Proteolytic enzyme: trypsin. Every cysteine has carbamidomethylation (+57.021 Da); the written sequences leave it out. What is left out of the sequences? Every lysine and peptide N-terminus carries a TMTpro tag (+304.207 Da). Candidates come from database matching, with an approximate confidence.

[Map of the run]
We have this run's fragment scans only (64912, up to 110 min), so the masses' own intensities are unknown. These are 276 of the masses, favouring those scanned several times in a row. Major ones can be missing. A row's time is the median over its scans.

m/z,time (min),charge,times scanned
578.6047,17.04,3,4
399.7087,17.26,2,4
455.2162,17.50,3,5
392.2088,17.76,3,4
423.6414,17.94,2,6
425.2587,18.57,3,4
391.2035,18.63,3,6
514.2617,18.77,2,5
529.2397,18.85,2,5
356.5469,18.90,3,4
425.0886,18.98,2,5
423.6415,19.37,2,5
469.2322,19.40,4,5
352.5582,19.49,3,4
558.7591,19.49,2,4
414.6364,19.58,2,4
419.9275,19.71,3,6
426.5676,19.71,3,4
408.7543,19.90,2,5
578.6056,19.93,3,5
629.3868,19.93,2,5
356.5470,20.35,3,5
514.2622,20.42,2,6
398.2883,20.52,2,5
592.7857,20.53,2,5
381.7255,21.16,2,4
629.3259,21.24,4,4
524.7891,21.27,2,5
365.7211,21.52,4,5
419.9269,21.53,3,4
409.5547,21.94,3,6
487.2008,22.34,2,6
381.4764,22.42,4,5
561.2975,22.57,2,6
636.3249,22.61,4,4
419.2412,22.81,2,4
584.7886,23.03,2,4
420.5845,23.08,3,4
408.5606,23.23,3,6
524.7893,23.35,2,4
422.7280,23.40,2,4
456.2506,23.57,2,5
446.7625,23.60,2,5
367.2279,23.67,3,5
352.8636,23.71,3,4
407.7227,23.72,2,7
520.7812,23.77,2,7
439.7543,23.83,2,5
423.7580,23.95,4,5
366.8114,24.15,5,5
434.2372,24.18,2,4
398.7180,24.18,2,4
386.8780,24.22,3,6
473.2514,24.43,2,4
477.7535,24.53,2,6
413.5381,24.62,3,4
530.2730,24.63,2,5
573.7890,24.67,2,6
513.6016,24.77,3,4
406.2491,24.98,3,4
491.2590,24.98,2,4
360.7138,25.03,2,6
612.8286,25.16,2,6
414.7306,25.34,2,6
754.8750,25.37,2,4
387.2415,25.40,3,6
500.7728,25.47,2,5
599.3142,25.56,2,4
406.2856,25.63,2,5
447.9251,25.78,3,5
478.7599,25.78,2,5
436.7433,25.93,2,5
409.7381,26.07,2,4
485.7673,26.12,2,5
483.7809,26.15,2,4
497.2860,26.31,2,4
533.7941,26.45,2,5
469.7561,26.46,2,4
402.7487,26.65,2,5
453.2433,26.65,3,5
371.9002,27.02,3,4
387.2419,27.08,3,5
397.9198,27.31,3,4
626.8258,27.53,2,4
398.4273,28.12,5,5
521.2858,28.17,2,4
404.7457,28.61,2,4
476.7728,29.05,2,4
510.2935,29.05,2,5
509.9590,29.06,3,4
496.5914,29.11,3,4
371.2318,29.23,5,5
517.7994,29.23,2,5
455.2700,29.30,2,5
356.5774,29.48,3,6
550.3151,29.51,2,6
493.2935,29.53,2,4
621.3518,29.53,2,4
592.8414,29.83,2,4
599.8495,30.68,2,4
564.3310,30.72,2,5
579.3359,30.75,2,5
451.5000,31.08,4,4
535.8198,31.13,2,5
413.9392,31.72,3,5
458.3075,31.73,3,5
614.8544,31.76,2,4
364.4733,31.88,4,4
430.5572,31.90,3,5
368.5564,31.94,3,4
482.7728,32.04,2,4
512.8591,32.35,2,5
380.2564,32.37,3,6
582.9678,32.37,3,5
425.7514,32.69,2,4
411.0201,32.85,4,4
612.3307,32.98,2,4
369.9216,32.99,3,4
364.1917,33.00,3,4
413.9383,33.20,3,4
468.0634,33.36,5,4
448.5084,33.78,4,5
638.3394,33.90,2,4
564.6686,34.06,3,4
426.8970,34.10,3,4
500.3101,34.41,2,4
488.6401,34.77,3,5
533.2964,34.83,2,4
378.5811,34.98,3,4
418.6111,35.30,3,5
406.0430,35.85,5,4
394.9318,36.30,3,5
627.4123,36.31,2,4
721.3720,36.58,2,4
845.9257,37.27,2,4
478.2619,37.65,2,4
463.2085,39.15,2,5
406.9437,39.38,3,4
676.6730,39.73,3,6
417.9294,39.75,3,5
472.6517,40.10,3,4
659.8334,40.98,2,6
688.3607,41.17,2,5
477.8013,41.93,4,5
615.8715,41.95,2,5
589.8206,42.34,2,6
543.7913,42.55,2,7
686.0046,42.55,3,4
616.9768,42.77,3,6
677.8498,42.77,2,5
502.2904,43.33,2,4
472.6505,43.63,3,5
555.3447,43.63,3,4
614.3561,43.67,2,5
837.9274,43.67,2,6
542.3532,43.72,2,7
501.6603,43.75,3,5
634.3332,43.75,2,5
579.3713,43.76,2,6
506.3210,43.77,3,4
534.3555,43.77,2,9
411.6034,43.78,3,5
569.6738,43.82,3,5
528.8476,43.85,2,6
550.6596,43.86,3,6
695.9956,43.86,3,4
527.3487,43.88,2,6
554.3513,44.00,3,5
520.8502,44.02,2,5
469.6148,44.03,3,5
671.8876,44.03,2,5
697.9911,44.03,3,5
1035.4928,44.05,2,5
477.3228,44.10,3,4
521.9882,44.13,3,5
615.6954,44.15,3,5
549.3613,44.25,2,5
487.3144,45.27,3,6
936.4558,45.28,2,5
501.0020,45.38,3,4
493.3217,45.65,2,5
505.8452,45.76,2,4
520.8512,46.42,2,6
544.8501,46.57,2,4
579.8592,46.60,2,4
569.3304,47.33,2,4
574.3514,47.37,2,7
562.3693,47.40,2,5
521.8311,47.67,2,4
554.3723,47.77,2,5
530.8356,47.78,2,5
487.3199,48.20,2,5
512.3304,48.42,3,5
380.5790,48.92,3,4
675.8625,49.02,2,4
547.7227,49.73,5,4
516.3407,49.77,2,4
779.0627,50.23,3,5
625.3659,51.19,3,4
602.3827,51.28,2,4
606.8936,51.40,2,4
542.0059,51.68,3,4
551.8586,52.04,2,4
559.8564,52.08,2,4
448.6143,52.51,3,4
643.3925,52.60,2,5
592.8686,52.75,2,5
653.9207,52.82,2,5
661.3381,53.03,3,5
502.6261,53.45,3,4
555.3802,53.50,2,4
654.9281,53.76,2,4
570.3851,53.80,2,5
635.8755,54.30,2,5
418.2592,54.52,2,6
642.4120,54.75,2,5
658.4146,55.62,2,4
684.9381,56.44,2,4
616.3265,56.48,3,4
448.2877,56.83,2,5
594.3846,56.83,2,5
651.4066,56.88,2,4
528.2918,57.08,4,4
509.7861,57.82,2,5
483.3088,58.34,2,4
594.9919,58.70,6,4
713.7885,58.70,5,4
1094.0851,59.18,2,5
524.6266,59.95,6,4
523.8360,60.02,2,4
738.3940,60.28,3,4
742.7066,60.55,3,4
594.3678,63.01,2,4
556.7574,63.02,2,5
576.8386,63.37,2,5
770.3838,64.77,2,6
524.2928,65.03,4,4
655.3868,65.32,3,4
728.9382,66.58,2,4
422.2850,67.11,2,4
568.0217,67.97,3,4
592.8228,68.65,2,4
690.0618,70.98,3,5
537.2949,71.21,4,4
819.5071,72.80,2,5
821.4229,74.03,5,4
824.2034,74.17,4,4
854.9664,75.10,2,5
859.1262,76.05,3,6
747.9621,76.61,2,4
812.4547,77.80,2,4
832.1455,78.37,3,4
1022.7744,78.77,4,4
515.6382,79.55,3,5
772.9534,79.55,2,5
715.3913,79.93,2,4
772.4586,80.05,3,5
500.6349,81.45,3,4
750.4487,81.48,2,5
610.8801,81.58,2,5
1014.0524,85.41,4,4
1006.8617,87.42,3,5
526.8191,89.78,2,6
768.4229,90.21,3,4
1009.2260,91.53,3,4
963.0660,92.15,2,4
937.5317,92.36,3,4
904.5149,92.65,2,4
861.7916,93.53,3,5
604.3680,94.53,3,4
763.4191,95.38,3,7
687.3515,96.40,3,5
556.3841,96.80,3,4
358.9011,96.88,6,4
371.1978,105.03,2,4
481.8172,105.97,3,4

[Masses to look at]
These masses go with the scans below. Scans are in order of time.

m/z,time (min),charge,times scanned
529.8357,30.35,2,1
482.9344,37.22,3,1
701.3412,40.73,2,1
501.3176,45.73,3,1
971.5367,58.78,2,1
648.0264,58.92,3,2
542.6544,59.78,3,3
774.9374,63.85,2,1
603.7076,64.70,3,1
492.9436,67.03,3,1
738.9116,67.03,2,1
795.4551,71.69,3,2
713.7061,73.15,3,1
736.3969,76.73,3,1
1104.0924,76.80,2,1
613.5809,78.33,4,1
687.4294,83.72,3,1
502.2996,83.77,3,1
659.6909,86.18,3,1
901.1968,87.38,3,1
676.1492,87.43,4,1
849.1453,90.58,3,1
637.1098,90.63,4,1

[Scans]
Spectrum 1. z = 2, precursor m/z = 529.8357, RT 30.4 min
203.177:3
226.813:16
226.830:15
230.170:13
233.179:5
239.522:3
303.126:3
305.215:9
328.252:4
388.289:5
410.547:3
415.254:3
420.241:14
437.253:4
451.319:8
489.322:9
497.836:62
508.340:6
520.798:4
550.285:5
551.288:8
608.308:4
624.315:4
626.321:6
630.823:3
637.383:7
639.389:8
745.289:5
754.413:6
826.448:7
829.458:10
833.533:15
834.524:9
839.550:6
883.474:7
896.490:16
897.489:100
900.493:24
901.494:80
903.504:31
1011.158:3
Assignments: no assignments
Hits: no confident match

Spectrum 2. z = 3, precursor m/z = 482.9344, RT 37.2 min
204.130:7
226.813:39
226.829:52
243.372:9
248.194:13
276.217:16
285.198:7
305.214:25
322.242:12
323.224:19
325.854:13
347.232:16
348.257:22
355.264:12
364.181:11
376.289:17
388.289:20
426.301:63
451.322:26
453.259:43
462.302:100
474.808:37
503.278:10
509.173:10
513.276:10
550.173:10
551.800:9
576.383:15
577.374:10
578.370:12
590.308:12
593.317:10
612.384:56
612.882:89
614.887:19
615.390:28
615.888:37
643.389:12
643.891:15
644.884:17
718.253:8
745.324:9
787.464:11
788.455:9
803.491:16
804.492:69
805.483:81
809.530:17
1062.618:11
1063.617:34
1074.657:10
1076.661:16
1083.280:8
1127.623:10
Assignments: no assignments
Hits: no confident match

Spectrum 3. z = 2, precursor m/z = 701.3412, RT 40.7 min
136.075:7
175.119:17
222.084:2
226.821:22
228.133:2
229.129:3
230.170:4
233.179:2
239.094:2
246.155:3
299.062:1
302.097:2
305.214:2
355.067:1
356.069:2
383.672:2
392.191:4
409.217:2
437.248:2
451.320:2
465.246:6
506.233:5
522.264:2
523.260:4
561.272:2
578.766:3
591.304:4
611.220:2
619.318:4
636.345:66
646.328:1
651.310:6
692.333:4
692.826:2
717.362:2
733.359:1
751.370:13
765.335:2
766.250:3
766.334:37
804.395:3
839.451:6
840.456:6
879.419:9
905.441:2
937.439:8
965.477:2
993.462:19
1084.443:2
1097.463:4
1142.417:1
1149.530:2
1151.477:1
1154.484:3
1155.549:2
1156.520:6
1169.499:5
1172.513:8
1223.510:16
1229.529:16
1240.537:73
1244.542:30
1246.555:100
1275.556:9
Assignments: 136.075 is imm. Y, 175.119 is y1, 229.129 is y2-NH3, 246.155 is y2, 302.097 is int(GED), 305.214 is intact tag, 392.191 is y3-NH3, 409.217 is y3, 437.248 is a1, 465.246 is b1, 506.233 is y4-NH3, 522.264 is b2, 523.260 is y4, 619.318 is y5-NH3, 636.345 is y5, 651.310 is b3, 692.333 is precursor-H2O 2+, 692.826 is precursor-NH3 2+, 733.359 is y6-H2O, 751.370 is y6, 766.334 is b4, 879.419 is b5, 937.439 is y8, 993.462 is b6, 1156.520 is b7
Hits:
1. CGEDLNYAR (99%)

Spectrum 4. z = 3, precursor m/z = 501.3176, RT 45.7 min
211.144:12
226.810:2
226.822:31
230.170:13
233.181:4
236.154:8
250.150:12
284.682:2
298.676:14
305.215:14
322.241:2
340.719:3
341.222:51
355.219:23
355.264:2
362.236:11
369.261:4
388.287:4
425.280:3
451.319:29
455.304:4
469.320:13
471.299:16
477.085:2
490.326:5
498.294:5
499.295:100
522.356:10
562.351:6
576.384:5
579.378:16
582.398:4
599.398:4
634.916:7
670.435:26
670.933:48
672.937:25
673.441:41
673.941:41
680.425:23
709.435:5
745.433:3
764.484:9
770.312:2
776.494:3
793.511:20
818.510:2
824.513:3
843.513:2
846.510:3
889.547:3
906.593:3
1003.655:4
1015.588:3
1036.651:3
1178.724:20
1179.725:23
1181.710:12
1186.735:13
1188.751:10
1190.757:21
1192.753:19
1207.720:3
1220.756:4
Assignments: 250.150 is b2 2+, 298.676 is b3 2+, 305.215 is intact tag, 340.719 is y3 2+, 355.219 is b4 2+, 362.236 is b1, 451.319 is y1, 471.299 is a2, 499.295 is b2, 562.351 is y2-NH3, 579.378 is y2, 680.425 is y3, 709.435 is b4, 793.511 is y4, 906.593 is y5, 1003.655 is y6
Hits:
1. GHPLLTQK (99%)

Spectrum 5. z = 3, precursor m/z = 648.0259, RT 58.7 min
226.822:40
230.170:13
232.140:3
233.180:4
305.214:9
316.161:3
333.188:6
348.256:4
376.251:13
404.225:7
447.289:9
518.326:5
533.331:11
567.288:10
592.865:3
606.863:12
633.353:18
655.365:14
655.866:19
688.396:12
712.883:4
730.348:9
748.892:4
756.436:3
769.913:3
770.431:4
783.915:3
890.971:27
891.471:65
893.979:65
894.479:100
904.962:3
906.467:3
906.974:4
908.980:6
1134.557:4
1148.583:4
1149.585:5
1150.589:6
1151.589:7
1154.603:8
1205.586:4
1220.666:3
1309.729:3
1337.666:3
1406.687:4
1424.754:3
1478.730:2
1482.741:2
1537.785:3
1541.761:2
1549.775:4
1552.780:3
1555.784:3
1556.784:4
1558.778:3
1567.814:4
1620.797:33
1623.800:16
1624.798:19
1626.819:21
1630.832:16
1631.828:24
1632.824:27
Assignments: 232.140 is y2, 305.214 is intact tag, 316.161 is y3-NH3, 333.188 is y3, 348.256 is a1, 376.251 is b1, 404.225 is y4, 447.289 is b2, 518.326 is b3, 533.331 is b5 2+, 567.288 is y5, 606.863 is b6 2+, 633.353 is b4, 655.365 is y8 2+, 655.866 is y8 2+ isotope, 688.396 is b7 2+, 712.883 is y9 2+, 730.348 is y6, 783.915 is y11 2+, 1309.729 is y8, 1424.754 is y9
Hits:
1. AAADKFYYATGR (99%)

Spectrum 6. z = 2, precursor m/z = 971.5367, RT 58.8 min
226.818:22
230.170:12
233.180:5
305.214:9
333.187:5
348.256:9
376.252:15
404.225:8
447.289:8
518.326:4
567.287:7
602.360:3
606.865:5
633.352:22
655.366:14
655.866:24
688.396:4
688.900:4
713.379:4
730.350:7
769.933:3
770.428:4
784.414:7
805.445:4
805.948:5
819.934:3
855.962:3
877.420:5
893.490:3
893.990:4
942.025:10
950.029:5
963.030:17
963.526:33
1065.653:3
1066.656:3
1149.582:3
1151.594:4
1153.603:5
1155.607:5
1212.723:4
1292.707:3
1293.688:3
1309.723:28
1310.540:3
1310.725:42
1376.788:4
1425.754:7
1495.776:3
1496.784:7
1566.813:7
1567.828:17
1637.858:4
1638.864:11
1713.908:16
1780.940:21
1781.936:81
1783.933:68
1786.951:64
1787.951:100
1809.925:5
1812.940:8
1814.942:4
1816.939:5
The same neutral mass as scan 5, at another charge and at about the same time. Shared peaks include that scan's b6 2+, b7 2+, y3, y4, y5, y6, y8 and y8 2+.
Assignments: 305.214 is intact tag, 333.187 is y3, 348.256 is a1, 376.252 is b1, 404.225 is y4, 447.289 is b2, 518.326 is b3, 567.287 is y5, 606.865 is b6 2+, 633.352 is b4, 655.366 is y8 2+, 688.396 is b7 2+, 688.900 is b7 2+ isotope, 730.350 is y6, 769.933 is b8 2+, 770.428 is b8 2+ isotope, 805.445 is b9 2+, 805.948 is b9 2+ isotope, 855.962 is b10 2+, 877.420 is y7, 963.030 is precursor-NH3 2+, 963.526 is precursor-NH3 2+ isotope, 1065.653 is b5, 1066.656 is b5 isotope, 1212.723 is b6, 1309.723 is y8, 1310.725 is y8 isotope, 1495.776 is y10, 1566.813 is y11
Hits:
1. AAADKFYYATGR (99%)

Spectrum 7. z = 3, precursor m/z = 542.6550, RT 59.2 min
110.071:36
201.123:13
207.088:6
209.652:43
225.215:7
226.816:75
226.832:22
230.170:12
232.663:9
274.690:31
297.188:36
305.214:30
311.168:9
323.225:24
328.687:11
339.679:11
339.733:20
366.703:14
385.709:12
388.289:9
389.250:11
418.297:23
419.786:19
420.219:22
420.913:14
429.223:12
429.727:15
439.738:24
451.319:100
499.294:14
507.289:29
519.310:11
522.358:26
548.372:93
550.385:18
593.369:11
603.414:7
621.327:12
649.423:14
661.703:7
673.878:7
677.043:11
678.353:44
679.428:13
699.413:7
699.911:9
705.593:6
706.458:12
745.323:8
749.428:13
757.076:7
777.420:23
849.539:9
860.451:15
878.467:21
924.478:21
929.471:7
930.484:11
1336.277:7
Assignments: 274.690 is y2 2+, 305.214 is intact tag, 451.319 is y1, 507.289 is b1, 548.372 is y2, 621.327 is b2, 649.423 is y3, 678.353 is b3, 749.428 is a4, 777.420 is b4, 849.539 is y5, 860.451 is b5-H2O, 878.467 is b5
Hits:
1. W(ox)NGVTVTPK (90%)

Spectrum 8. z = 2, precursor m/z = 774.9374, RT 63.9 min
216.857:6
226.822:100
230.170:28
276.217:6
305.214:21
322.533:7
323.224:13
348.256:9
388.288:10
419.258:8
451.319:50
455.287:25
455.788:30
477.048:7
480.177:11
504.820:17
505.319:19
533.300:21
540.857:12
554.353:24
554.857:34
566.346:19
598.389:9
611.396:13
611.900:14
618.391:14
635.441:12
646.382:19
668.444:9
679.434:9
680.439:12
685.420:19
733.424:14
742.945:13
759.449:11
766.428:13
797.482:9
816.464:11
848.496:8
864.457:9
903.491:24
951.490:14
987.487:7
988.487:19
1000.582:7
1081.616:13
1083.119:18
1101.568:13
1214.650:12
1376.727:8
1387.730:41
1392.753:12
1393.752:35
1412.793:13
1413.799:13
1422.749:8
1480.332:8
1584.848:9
Assignments: 305.214 is intact tag, 419.258 is b1, 451.319 is y1, 533.300 is b2, 598.389 is y2, 618.391 is a3, 646.382 is b3, 685.420 is y3, 733.424 is b4, 766.428 is precursor-NH3 2+, 816.464 is y4, 864.457 is b5, 903.491 is y5, 951.490 is b6
Hits:
1. NNISMSFK (99%)

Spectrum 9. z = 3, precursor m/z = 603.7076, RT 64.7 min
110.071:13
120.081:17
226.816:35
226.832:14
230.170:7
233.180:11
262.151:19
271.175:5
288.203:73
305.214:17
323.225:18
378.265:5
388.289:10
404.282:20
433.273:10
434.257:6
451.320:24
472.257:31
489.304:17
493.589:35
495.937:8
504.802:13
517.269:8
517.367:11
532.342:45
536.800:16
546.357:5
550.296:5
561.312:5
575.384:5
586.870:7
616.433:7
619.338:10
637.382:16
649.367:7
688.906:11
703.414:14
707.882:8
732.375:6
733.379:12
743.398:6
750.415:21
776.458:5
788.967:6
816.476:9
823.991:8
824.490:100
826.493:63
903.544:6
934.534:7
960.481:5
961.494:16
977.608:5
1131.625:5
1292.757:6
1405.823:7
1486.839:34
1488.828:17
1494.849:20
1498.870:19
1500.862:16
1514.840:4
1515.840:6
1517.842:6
Assignments: 305.214 is intact tag, 404.282 is b1, 451.320 is y1, 489.304 is y6 2+, 517.367 is b2, 586.870 is b8 2+, 616.433 is b3, 637.382 is y3, 703.414 is y10 2+, 776.458 is y4-NH3, 903.544 is b6, 977.608 is y6, 1292.757 is y9, 1405.823 is y10
Hits:
1. VIVSEALRGEK (90%)

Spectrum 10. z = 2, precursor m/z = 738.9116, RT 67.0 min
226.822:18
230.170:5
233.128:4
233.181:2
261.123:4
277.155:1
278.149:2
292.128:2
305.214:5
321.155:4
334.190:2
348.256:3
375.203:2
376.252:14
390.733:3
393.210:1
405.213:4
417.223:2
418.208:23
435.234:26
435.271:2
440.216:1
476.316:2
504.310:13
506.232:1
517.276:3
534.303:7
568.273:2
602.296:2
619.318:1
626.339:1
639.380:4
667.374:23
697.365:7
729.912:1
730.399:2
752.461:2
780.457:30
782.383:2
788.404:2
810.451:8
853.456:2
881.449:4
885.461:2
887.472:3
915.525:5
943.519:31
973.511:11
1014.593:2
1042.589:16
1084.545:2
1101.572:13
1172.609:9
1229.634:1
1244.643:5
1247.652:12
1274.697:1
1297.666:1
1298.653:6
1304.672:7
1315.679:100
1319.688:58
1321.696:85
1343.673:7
Assignments: 305.214 is intact tag, 321.155 is y2-NH3, 348.256 is a1, 376.252 is b1, 405.213 is int(QYL), 417.223 is y3-H2O, 418.208 is y3-NH3, 435.234 is y3, 440.216 is int(YLY), 476.316 is a2, 504.310 is b2, 517.276 is y4-NH3, 534.303 is y4, 568.273 is int(QYLY), 639.380 is a3, 667.374 is b3, 697.365 is y5, 729.912 is precursor-H2O 2+, 730.399 is precursor-NH3 2+, 752.461 is a4, 780.457 is b4, 810.451 is y6, 915.525 is a5, 943.519 is b5, 973.511 is y7, 1014.593 is a6, 1042.589 is b6, 1084.545 is y8-NH3, 1101.572 is y8
Hits:
1. AQYLYVPYR (99%)

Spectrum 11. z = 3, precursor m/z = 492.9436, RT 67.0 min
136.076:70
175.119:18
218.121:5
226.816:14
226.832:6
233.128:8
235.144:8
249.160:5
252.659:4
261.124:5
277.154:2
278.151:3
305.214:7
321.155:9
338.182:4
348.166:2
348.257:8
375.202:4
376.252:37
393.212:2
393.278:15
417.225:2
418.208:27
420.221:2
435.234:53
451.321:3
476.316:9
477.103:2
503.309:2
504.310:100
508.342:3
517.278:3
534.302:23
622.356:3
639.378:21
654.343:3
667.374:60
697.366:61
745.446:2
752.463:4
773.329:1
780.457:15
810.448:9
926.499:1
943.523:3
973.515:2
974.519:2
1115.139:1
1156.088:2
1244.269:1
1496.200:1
The same neutral mass as scan 10, at another charge and at about the same time. The peaks in common include scan 10's b3, b4, b5, y3, y4, y5, y6 and y7.
Assignments: 136.076 is imm. Y, 175.119 is y1, 218.121 is y3 2+, 233.128 is int(PY-CO), 249.160 is int(YL-CO), 261.124 is int(PY), 277.154 is int(YL), 305.214 is intact tag, 321.155 is y2-NH3, 338.182 is y2, 348.257 is a1, 376.252 is b1, 417.225 is y3-H2O, 418.208 is y3-NH3, 435.234 is y3, 476.316 is a2, 504.310 is b2, 517.278 is y4-NH3, 534.302 is y4, 639.378 is a3, 667.374 is b3, 697.366 is y5, 752.463 is a4, 780.457 is b4, 810.448 is y6, 926.499 is b5-NH3, 943.523 is b5, 973.515 is y7
Hits:
1. AQYLYVPYR (99%)

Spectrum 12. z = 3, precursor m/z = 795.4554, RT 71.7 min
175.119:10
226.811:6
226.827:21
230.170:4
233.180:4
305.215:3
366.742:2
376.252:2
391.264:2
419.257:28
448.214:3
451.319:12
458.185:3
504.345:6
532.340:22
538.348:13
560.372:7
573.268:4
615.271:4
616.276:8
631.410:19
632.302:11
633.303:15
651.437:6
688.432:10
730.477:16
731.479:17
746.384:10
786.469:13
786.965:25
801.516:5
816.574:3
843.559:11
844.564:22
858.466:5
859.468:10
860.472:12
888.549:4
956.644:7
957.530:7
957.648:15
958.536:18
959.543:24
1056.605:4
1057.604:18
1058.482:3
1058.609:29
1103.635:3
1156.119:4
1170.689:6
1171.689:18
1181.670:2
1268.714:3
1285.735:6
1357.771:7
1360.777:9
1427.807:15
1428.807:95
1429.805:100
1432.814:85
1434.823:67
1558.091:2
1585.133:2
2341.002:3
Assignments: 305.215 is intact tag, 376.252 is b1, 451.319 is y1, 538.348 is y2, 560.372 is b3, 651.437 is y3, 688.432 is b4, 801.516 is b5, 888.549 is b6, 1103.635 is b8
Hits:
1. AALQISQSGQTCALLSK (90%)
Likely interfering peptide: NIVVILPSSGER, 2+, precursor 794.47. Ions: 175.119 is y1, 448.214 is y4, 532.340 is b2, 631.410 is b3, 632.302 is y6, 730.477 is b4, 843.559 is b5, 858.466 is y8, 956.644 is b6, 1056.605 is y10

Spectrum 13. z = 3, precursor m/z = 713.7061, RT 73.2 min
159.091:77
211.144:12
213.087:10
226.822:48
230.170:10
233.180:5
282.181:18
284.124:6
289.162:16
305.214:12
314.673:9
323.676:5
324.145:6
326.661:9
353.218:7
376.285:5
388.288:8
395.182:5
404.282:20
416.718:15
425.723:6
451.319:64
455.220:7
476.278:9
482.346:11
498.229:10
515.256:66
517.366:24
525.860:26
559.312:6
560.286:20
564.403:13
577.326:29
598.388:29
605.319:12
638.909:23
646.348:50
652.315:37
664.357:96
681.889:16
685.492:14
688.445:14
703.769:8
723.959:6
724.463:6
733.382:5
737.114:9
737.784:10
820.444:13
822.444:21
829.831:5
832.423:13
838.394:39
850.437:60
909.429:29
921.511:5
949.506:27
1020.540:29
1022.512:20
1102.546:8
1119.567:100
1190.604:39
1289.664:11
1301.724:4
Assignments: 159.091 is imm. W, 211.144 is int(PL), 282.181 is int(APL), 289.162 is y2, 305.214 is intact tag, 324.145 is int(WH), 326.661 is y5 2+, 353.218 is int(APLA), 395.182 is int(AWH), 455.220 is y7 2+, 476.278 is b2, 498.229 is y4-NH3, 515.256 is y4, 559.312 is b3-H2O, 560.286 is y9 2+, 577.326 is b3, 605.319 is int(PLAWH), 646.348 is b4-H2O, 652.315 is y5, 664.357 is b4, 822.444 is a5, 832.423 is y14 2+, 838.394 is y6, 850.437 is b5, 909.429 is y7, 921.511 is a6, 949.506 is b6, 1020.540 is b7, 1022.512 is y8, 1102.546 is y9-NH3, 1119.567 is y9, 1190.604 is y10, 1289.664 is y11, 1301.724 is b10
Hits:
1. GNTSWVAPLAWHPENR (99%)

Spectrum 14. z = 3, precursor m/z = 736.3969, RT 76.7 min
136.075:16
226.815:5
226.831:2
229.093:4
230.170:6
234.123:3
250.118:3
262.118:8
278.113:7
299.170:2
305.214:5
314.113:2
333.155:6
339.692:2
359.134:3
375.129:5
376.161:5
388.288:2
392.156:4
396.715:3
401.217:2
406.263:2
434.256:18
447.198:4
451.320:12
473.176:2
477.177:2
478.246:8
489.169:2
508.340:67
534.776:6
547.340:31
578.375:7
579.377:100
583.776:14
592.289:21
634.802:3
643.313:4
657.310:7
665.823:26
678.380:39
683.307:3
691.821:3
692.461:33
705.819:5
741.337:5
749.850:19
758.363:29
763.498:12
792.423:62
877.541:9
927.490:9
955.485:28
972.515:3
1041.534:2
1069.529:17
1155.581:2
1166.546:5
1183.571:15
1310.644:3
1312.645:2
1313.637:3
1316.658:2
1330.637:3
Assignments: 136.075 is imm. Y, 229.093 is int(NN), 234.123 is int(NF-CO), 250.118 is int(NY-CO), 262.118 is int(NF), 278.113 is int(NY), 299.170 is int(NAI), 305.214 is intact tag, 333.155 is int(FNA), 376.161 is int(NNF), 392.156 is int(NYN), 406.263 is a1, 434.256 is b1, 447.198 is int(NFNA), 451.320 is y1, 508.340 is y2, 547.340 is b2, 579.377 is y3, 678.380 is b3, 692.461 is y4, 763.498 is y5, 792.423 is b4, 877.541 is y6, 927.490 is a5, 955.485 is b5, 1041.534 is a6, 1069.529 is b6, 1155.581 is a7, 1166.546 is b7-NH3, 1183.571 is b7, 1330.637 is b8
Hits:
1. ELMNYNNFNAIAGK (99%)

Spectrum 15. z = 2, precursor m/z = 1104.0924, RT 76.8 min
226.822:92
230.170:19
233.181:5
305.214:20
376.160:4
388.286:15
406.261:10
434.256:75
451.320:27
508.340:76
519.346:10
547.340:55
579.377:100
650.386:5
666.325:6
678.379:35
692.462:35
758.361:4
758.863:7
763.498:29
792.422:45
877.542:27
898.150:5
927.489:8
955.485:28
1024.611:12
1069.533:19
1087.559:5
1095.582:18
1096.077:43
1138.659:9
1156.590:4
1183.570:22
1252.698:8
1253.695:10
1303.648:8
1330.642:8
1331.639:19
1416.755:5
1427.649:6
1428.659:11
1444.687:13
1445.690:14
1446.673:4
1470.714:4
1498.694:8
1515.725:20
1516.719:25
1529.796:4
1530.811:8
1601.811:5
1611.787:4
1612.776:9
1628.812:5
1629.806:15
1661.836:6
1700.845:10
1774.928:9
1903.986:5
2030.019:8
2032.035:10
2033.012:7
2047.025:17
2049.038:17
The same neutral mass as scan 14, at another charge and at about the same time. Recurring here: that scan's b7, b8, y1, y2, y3, y4, y5 and y6.
Assignments: 305.214 is intact tag, 376.160 is int(NNF), 406.261 is a1, 434.256 is b1, 451.320 is y1, 508.340 is y2, 519.346 is a2, 547.340 is b2, 579.377 is y3, 650.386 is a3, 678.379 is b3, 692.462 is y4, 763.498 is y5, 792.422 is b4, 877.542 is y6, 927.489 is a5, 955.485 is b5, 1024.611 is y7, 1069.533 is b6, 1095.582 is precursor-NH3 2+, 1096.077 is precursor-NH3 2+ isotope, 1138.659 is y8, 1183.570 is b7, 1252.698 is y9, 1253.695 is y9 isotope, 1330.642 is b8, 1427.649 is b9-NH3, 1444.687 is b9, 1445.690 is b9 isotope, 1498.694 is b10-NH3, 1515.725 is b10, 1516.719 is b10 isotope, 1529.796 is y11, 1611.787 is b11-NH3, 1628.812 is b11
Hits:
1. ELMNYNNFNAIAGK (99%)

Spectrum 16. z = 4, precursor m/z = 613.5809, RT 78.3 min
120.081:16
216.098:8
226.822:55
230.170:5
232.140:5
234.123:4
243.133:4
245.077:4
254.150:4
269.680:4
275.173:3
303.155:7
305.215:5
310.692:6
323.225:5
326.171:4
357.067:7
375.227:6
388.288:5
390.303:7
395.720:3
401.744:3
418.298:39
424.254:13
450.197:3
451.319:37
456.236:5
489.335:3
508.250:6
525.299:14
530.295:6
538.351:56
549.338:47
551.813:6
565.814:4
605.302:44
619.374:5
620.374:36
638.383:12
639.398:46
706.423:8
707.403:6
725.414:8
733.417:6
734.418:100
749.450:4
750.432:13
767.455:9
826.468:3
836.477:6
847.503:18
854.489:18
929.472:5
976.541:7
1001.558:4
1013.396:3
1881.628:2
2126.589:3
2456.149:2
Assignments: 120.081 is imm. F, 216.098 is int(TN), 243.133 is int(LE), 269.680 is y2 2+, 305.215 is intact tag, 375.227 is y4-H2O 2+, 390.303 is a1, 418.298 is b1, 450.197 is int(STNF), 451.319 is y1, 538.351 is y2, 549.338 is b2, 620.374 is b3, 639.398 is y3, 706.423 is a4, 734.418 is b4, 749.450 is y4-H2O, 750.432 is y4-NH3, 767.455 is y4, 836.477 is y5-H2O, 847.503 is b5, 854.489 is y5, 976.541 is b6, 1001.558 is y6
Hits:
1. IMANLETASTNFSQTSK (99%)

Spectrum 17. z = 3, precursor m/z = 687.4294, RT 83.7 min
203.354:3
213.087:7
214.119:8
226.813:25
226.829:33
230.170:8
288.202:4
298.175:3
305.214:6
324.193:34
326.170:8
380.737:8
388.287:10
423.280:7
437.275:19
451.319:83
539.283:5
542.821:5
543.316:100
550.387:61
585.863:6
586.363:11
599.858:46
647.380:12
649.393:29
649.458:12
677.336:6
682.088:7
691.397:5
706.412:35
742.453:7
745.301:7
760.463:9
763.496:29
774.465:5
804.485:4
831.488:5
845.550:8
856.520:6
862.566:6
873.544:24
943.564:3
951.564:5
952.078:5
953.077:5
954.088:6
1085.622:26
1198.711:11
Assignments: 213.087 is int(PN(deam)), 214.119 is int(VN), 305.214 is intact tag, 324.193 is b3 2+, 326.170 is int(IPN(deam)), 380.737 is b4 2+, 437.275 is b5 2+, 451.319 is y1, 539.283 is int(PN(deam)LVN), 543.316 is b7 2+, 550.387 is y2, 599.858 is b8 2+, 647.380 is b3, 649.393 is b9 2+, 649.458 is y3, 706.412 is b10 2+, 742.453 is b4-H2O, 760.463 is b4, 763.496 is y4, 845.550 is a5, 856.520 is b5-NH3, 862.566 is y5, 873.544 is b5, 1085.622 is b7, 1198.711 is b8
Hits:
1. RADLIPN(deam)LVNVVK (98%)

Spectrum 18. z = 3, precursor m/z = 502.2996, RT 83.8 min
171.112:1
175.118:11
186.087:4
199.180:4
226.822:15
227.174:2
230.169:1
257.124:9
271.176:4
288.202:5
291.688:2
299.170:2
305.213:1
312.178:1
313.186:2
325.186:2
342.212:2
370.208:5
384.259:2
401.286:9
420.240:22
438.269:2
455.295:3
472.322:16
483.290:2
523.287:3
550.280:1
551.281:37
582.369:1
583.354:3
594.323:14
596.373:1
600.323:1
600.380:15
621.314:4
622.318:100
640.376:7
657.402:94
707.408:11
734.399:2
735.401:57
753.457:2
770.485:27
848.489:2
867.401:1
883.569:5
Assignments: 171.112 is int(IG), 175.118 is y1, 186.087 is int(GQ), 199.180 is int(LI-CO), 227.174 is int(LI), 257.124 is int(GQA), 271.176 is y2-NH3, 288.202 is y2, 299.170 is int(IGQ), 305.213 is intact tag, 313.186 is int(QAL), 370.208 is int(IGQA), 384.259 is y3-NH3, 401.286 is y3, 420.240 is b1, 455.295 is y4-NH3, 472.322 is y4, 523.287 is a2, 551.281 is b2, 583.354 is y5-NH3, 594.323 is a3, 600.380 is y5, 622.318 is b3, 640.376 is y6-NH3, 657.402 is y6, 707.408 is a4, 735.401 is b4, 753.457 is y7-NH3, 770.485 is y7, 848.489 is b5, 883.569 is y8
Hits:
1. DMALIGQALIR (99%)

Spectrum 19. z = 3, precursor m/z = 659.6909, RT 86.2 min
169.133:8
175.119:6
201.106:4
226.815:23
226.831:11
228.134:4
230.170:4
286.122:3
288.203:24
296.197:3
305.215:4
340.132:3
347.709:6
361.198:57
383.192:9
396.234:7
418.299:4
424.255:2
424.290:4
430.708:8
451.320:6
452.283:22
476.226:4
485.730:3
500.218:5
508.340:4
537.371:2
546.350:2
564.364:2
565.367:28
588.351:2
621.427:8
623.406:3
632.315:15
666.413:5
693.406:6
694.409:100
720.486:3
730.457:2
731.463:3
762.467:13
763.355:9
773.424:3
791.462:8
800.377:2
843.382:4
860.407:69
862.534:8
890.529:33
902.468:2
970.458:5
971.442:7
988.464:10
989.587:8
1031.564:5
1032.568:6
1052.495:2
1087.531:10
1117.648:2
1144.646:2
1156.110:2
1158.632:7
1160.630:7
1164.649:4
Assignments: 175.119 is y1, 228.134 is int(VQ), 286.122 is int(PMG), 296.197 is int(PVV), 305.215 is intact tag, 361.198 is y2, 424.255 is int(PVVQ), 424.290 is a1, 430.708 is y7 2+, 452.283 is b1, 476.226 is y3, 485.730 is y8-H2O 2+, 500.218 is int(PMGVD), 537.371 is a2, 565.367 is b2, 632.315 is y5, 666.413 is a3, 694.409 is b3, 763.355 is y6, 791.462 is b4, 843.382 is y7-NH3, 860.407 is y7, 862.534 is a5, 890.529 is b5, 970.458 is y8-H2O, 971.442 is y8-NH3, 988.464 is y8, 1087.531 is y9, 1117.648 is b7
Hits:
1. FIEPVVQPMGVDWR (99%)
Likely interfering peptide: IEALWDLR, 2+, precursor 660.39. Ions: 288.203 is y2, 731.463 is b4, 773.424 is y6, 902.468 is y7, 1032.568 is b6

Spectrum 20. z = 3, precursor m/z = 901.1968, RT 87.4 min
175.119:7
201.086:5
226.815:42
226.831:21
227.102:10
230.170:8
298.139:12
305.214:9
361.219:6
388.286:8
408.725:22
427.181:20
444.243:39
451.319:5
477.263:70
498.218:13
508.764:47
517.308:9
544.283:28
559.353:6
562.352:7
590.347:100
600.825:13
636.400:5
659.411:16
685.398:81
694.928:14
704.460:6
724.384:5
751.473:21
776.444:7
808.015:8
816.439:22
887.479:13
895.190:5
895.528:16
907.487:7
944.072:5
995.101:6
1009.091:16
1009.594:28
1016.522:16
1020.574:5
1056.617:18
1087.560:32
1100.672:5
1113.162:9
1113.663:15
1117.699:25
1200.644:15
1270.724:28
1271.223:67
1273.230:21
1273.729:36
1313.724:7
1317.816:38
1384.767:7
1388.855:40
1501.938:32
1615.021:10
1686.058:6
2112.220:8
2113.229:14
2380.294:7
Assignments: 175.119 is y1, 201.086 is int(EA), 227.102 is int(PE), 298.139 is int(PEA), 305.214 is intact tag, 361.219 is y3, 427.181 is int(PEAE), 477.263 is b2, 498.218 is int(PEAEA), 517.308 is y5, 559.353 is y8 2+, 562.352 is a3, 590.347 is b3, 659.411 is y10 2+, 685.398 is y7, 694.928 is y11 2+, 704.460 is int(ASIK), 751.473 is y12 2+, 808.015 is y13 2+, 816.439 is b5, 887.479 is b6, 895.190 is precursor-H2O 3+, 895.528 is precursor-NH3 3+, 1009.091 is b14 2+, 1009.594 is b14 2+ isotope, 1016.522 is b7, 1056.617 is y18 2+, 1087.560 is b8, 1100.672 is y8-NH3, 1113.162 is y19 2+, 1113.663 is y19 2+ isotope, 1117.699 is y8, 1200.644 is b9, 1313.724 is b10, 1317.816 is y10, 1384.767 is b11, 1388.855 is y11, 1501.938 is y12, 1615.021 is y13, 1686.058 is y14, 2112.220 is y18, 2113.229 is y18 isotope
Hits:
1. GDIPEAEAILASIKPAGVVSR (99%)

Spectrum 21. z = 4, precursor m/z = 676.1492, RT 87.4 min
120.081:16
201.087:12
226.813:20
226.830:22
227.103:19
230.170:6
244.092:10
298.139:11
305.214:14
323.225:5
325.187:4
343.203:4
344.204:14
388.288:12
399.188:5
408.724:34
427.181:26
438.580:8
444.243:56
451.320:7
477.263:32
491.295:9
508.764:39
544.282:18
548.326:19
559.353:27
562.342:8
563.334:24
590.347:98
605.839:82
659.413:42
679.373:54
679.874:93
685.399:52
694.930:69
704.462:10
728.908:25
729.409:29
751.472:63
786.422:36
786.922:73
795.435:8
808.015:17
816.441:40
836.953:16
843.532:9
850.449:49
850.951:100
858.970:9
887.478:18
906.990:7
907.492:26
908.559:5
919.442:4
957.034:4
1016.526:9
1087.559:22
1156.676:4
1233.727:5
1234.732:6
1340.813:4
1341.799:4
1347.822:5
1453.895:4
Same neutral mass as scan 20, in a different charge state and at about the same time. The peaks in common include that scan's b7, b8, y7, y8 2+, y10 2+, y11 2+, y12 2+ and y13 2+.
Assignments: 298.139 is int(PEA), 305.214 is intact tag, 325.187 is int(PAGV), 343.203 is y7 2+, 427.181 is int(PEAE), 477.263 is b2, 559.353 is y8 2+, 590.347 is b3, 659.413 is y10 2+, 685.399 is y7, 694.930 is y11 2+, 704.462 is int(ASIK), 751.472 is y12 2+, 808.015 is y13 2+, 816.441 is b5, 843.532 is y14 2+, 887.478 is b6, 1016.526 is b7, 1087.559 is b8
Hits:
1. GDIPEAEAILASIKPAGVVSR (99%)

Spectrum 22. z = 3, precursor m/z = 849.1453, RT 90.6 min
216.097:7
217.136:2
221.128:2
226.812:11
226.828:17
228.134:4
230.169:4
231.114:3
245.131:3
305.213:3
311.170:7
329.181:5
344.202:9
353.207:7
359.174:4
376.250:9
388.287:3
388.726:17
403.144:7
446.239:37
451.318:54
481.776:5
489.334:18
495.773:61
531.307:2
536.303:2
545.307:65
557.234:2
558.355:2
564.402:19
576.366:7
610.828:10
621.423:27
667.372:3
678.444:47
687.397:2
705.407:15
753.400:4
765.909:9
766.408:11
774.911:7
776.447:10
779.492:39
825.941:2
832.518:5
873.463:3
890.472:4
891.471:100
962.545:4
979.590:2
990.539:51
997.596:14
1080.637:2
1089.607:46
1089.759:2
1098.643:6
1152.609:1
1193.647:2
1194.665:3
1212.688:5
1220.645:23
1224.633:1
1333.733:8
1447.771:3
Assignments: 216.097 is int(NT), 217.136 is int(ML-CO), 228.134 is int(LN), 231.114 is int(VM), 245.131 is int(ML), 305.213 is intact tag, 311.170 is int(LNT-H2O), 329.181 is int(LNT), 359.174 is int(MLN), 376.250 is b1, 403.144 is int(SEAD), 451.318 is y1, 489.334 is b2, 558.355 is b3-H2O, 564.402 is y2, 576.366 is b3, 621.423 is y3, 678.444 is y4, 687.397 is b4-H2O, 705.407 is b4, 776.447 is b5, 779.492 is y5, 832.518 is y6-H2O, 873.463 is b6-H2O, 891.471 is b6, 962.545 is a7, 979.590 is y7-H2O, 990.539 is b7, 997.596 is y7, 1080.637 is y8-H2O, 1089.607 is b8, 1098.643 is y8, 1194.665 is y9-H2O, 1212.688 is y9, 1220.645 is b9, 1333.733 is b10, 1447.771 is b11
Hits:
1. AISEADVVMLNTFATGGLK (99%)

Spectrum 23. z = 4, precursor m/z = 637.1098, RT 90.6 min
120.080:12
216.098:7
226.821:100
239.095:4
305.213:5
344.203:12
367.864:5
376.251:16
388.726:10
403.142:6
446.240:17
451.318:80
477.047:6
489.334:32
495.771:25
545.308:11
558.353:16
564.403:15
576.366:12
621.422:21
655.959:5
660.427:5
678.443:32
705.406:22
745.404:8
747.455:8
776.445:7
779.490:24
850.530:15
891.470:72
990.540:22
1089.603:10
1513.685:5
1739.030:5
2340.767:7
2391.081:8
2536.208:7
The same neutral mass as scan 22, in a different charge state and at about the same time. The peaks in common include scan 22's b6, b7, b8, y1, y2, y3, y4 and y5.
Assignments: 120.080 is imm. F, 216.098 is int(NT), 305.213 is intact tag, 376.251 is b1, 403.142 is int(SEAD), 451.318 is y1, 489.334 is b2, 558.353 is b3-H2O, 564.403 is y2, 576.366 is b3, 621.422 is y3, 678.443 is y4, 705.406 is b4, 776.445 is b5, 779.490 is y5, 850.530 is y6, 891.470 is b6, 990.540 is b7, 1089.603 is b8
Hits:
1. AISEADVVMLNTFATGGLK (99%)

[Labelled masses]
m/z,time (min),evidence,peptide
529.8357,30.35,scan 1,unlabelled
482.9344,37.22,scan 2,unlabelled
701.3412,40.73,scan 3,CGEDLNYAR
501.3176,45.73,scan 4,GHPLLTQK
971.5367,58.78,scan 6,AAADKFYYATGR
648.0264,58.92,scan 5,AAADKFYYATGR
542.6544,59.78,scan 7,W(ox)NGVTVTPK
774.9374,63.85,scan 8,NNISMSFK
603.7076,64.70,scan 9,VIVSEALRGEK
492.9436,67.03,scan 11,AQYLYVPYR
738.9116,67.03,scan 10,AQYLYVPYR
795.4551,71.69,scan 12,AALQISQSGQTCALLSK
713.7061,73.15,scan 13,GNTSWVAPLAWHPENR
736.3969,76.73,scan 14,ELMNYNNFNAIAGK
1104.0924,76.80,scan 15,ELMNYNNFNAIAGK
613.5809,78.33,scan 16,IMANLETASTNFSQTSK
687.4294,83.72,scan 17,RADLIPN(deam)LVNVVK
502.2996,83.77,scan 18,DMALIGQALIR
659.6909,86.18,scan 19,FIEPVVQPMGVDWR
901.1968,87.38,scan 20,GDIPEAEAILASIKPAGVVSR
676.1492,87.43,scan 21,GDIPEAEAILASIKPAGVVSR
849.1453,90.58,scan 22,AISEADVVMLNTFATGGLK
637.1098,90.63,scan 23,AISEADVVMLNTFATGGLK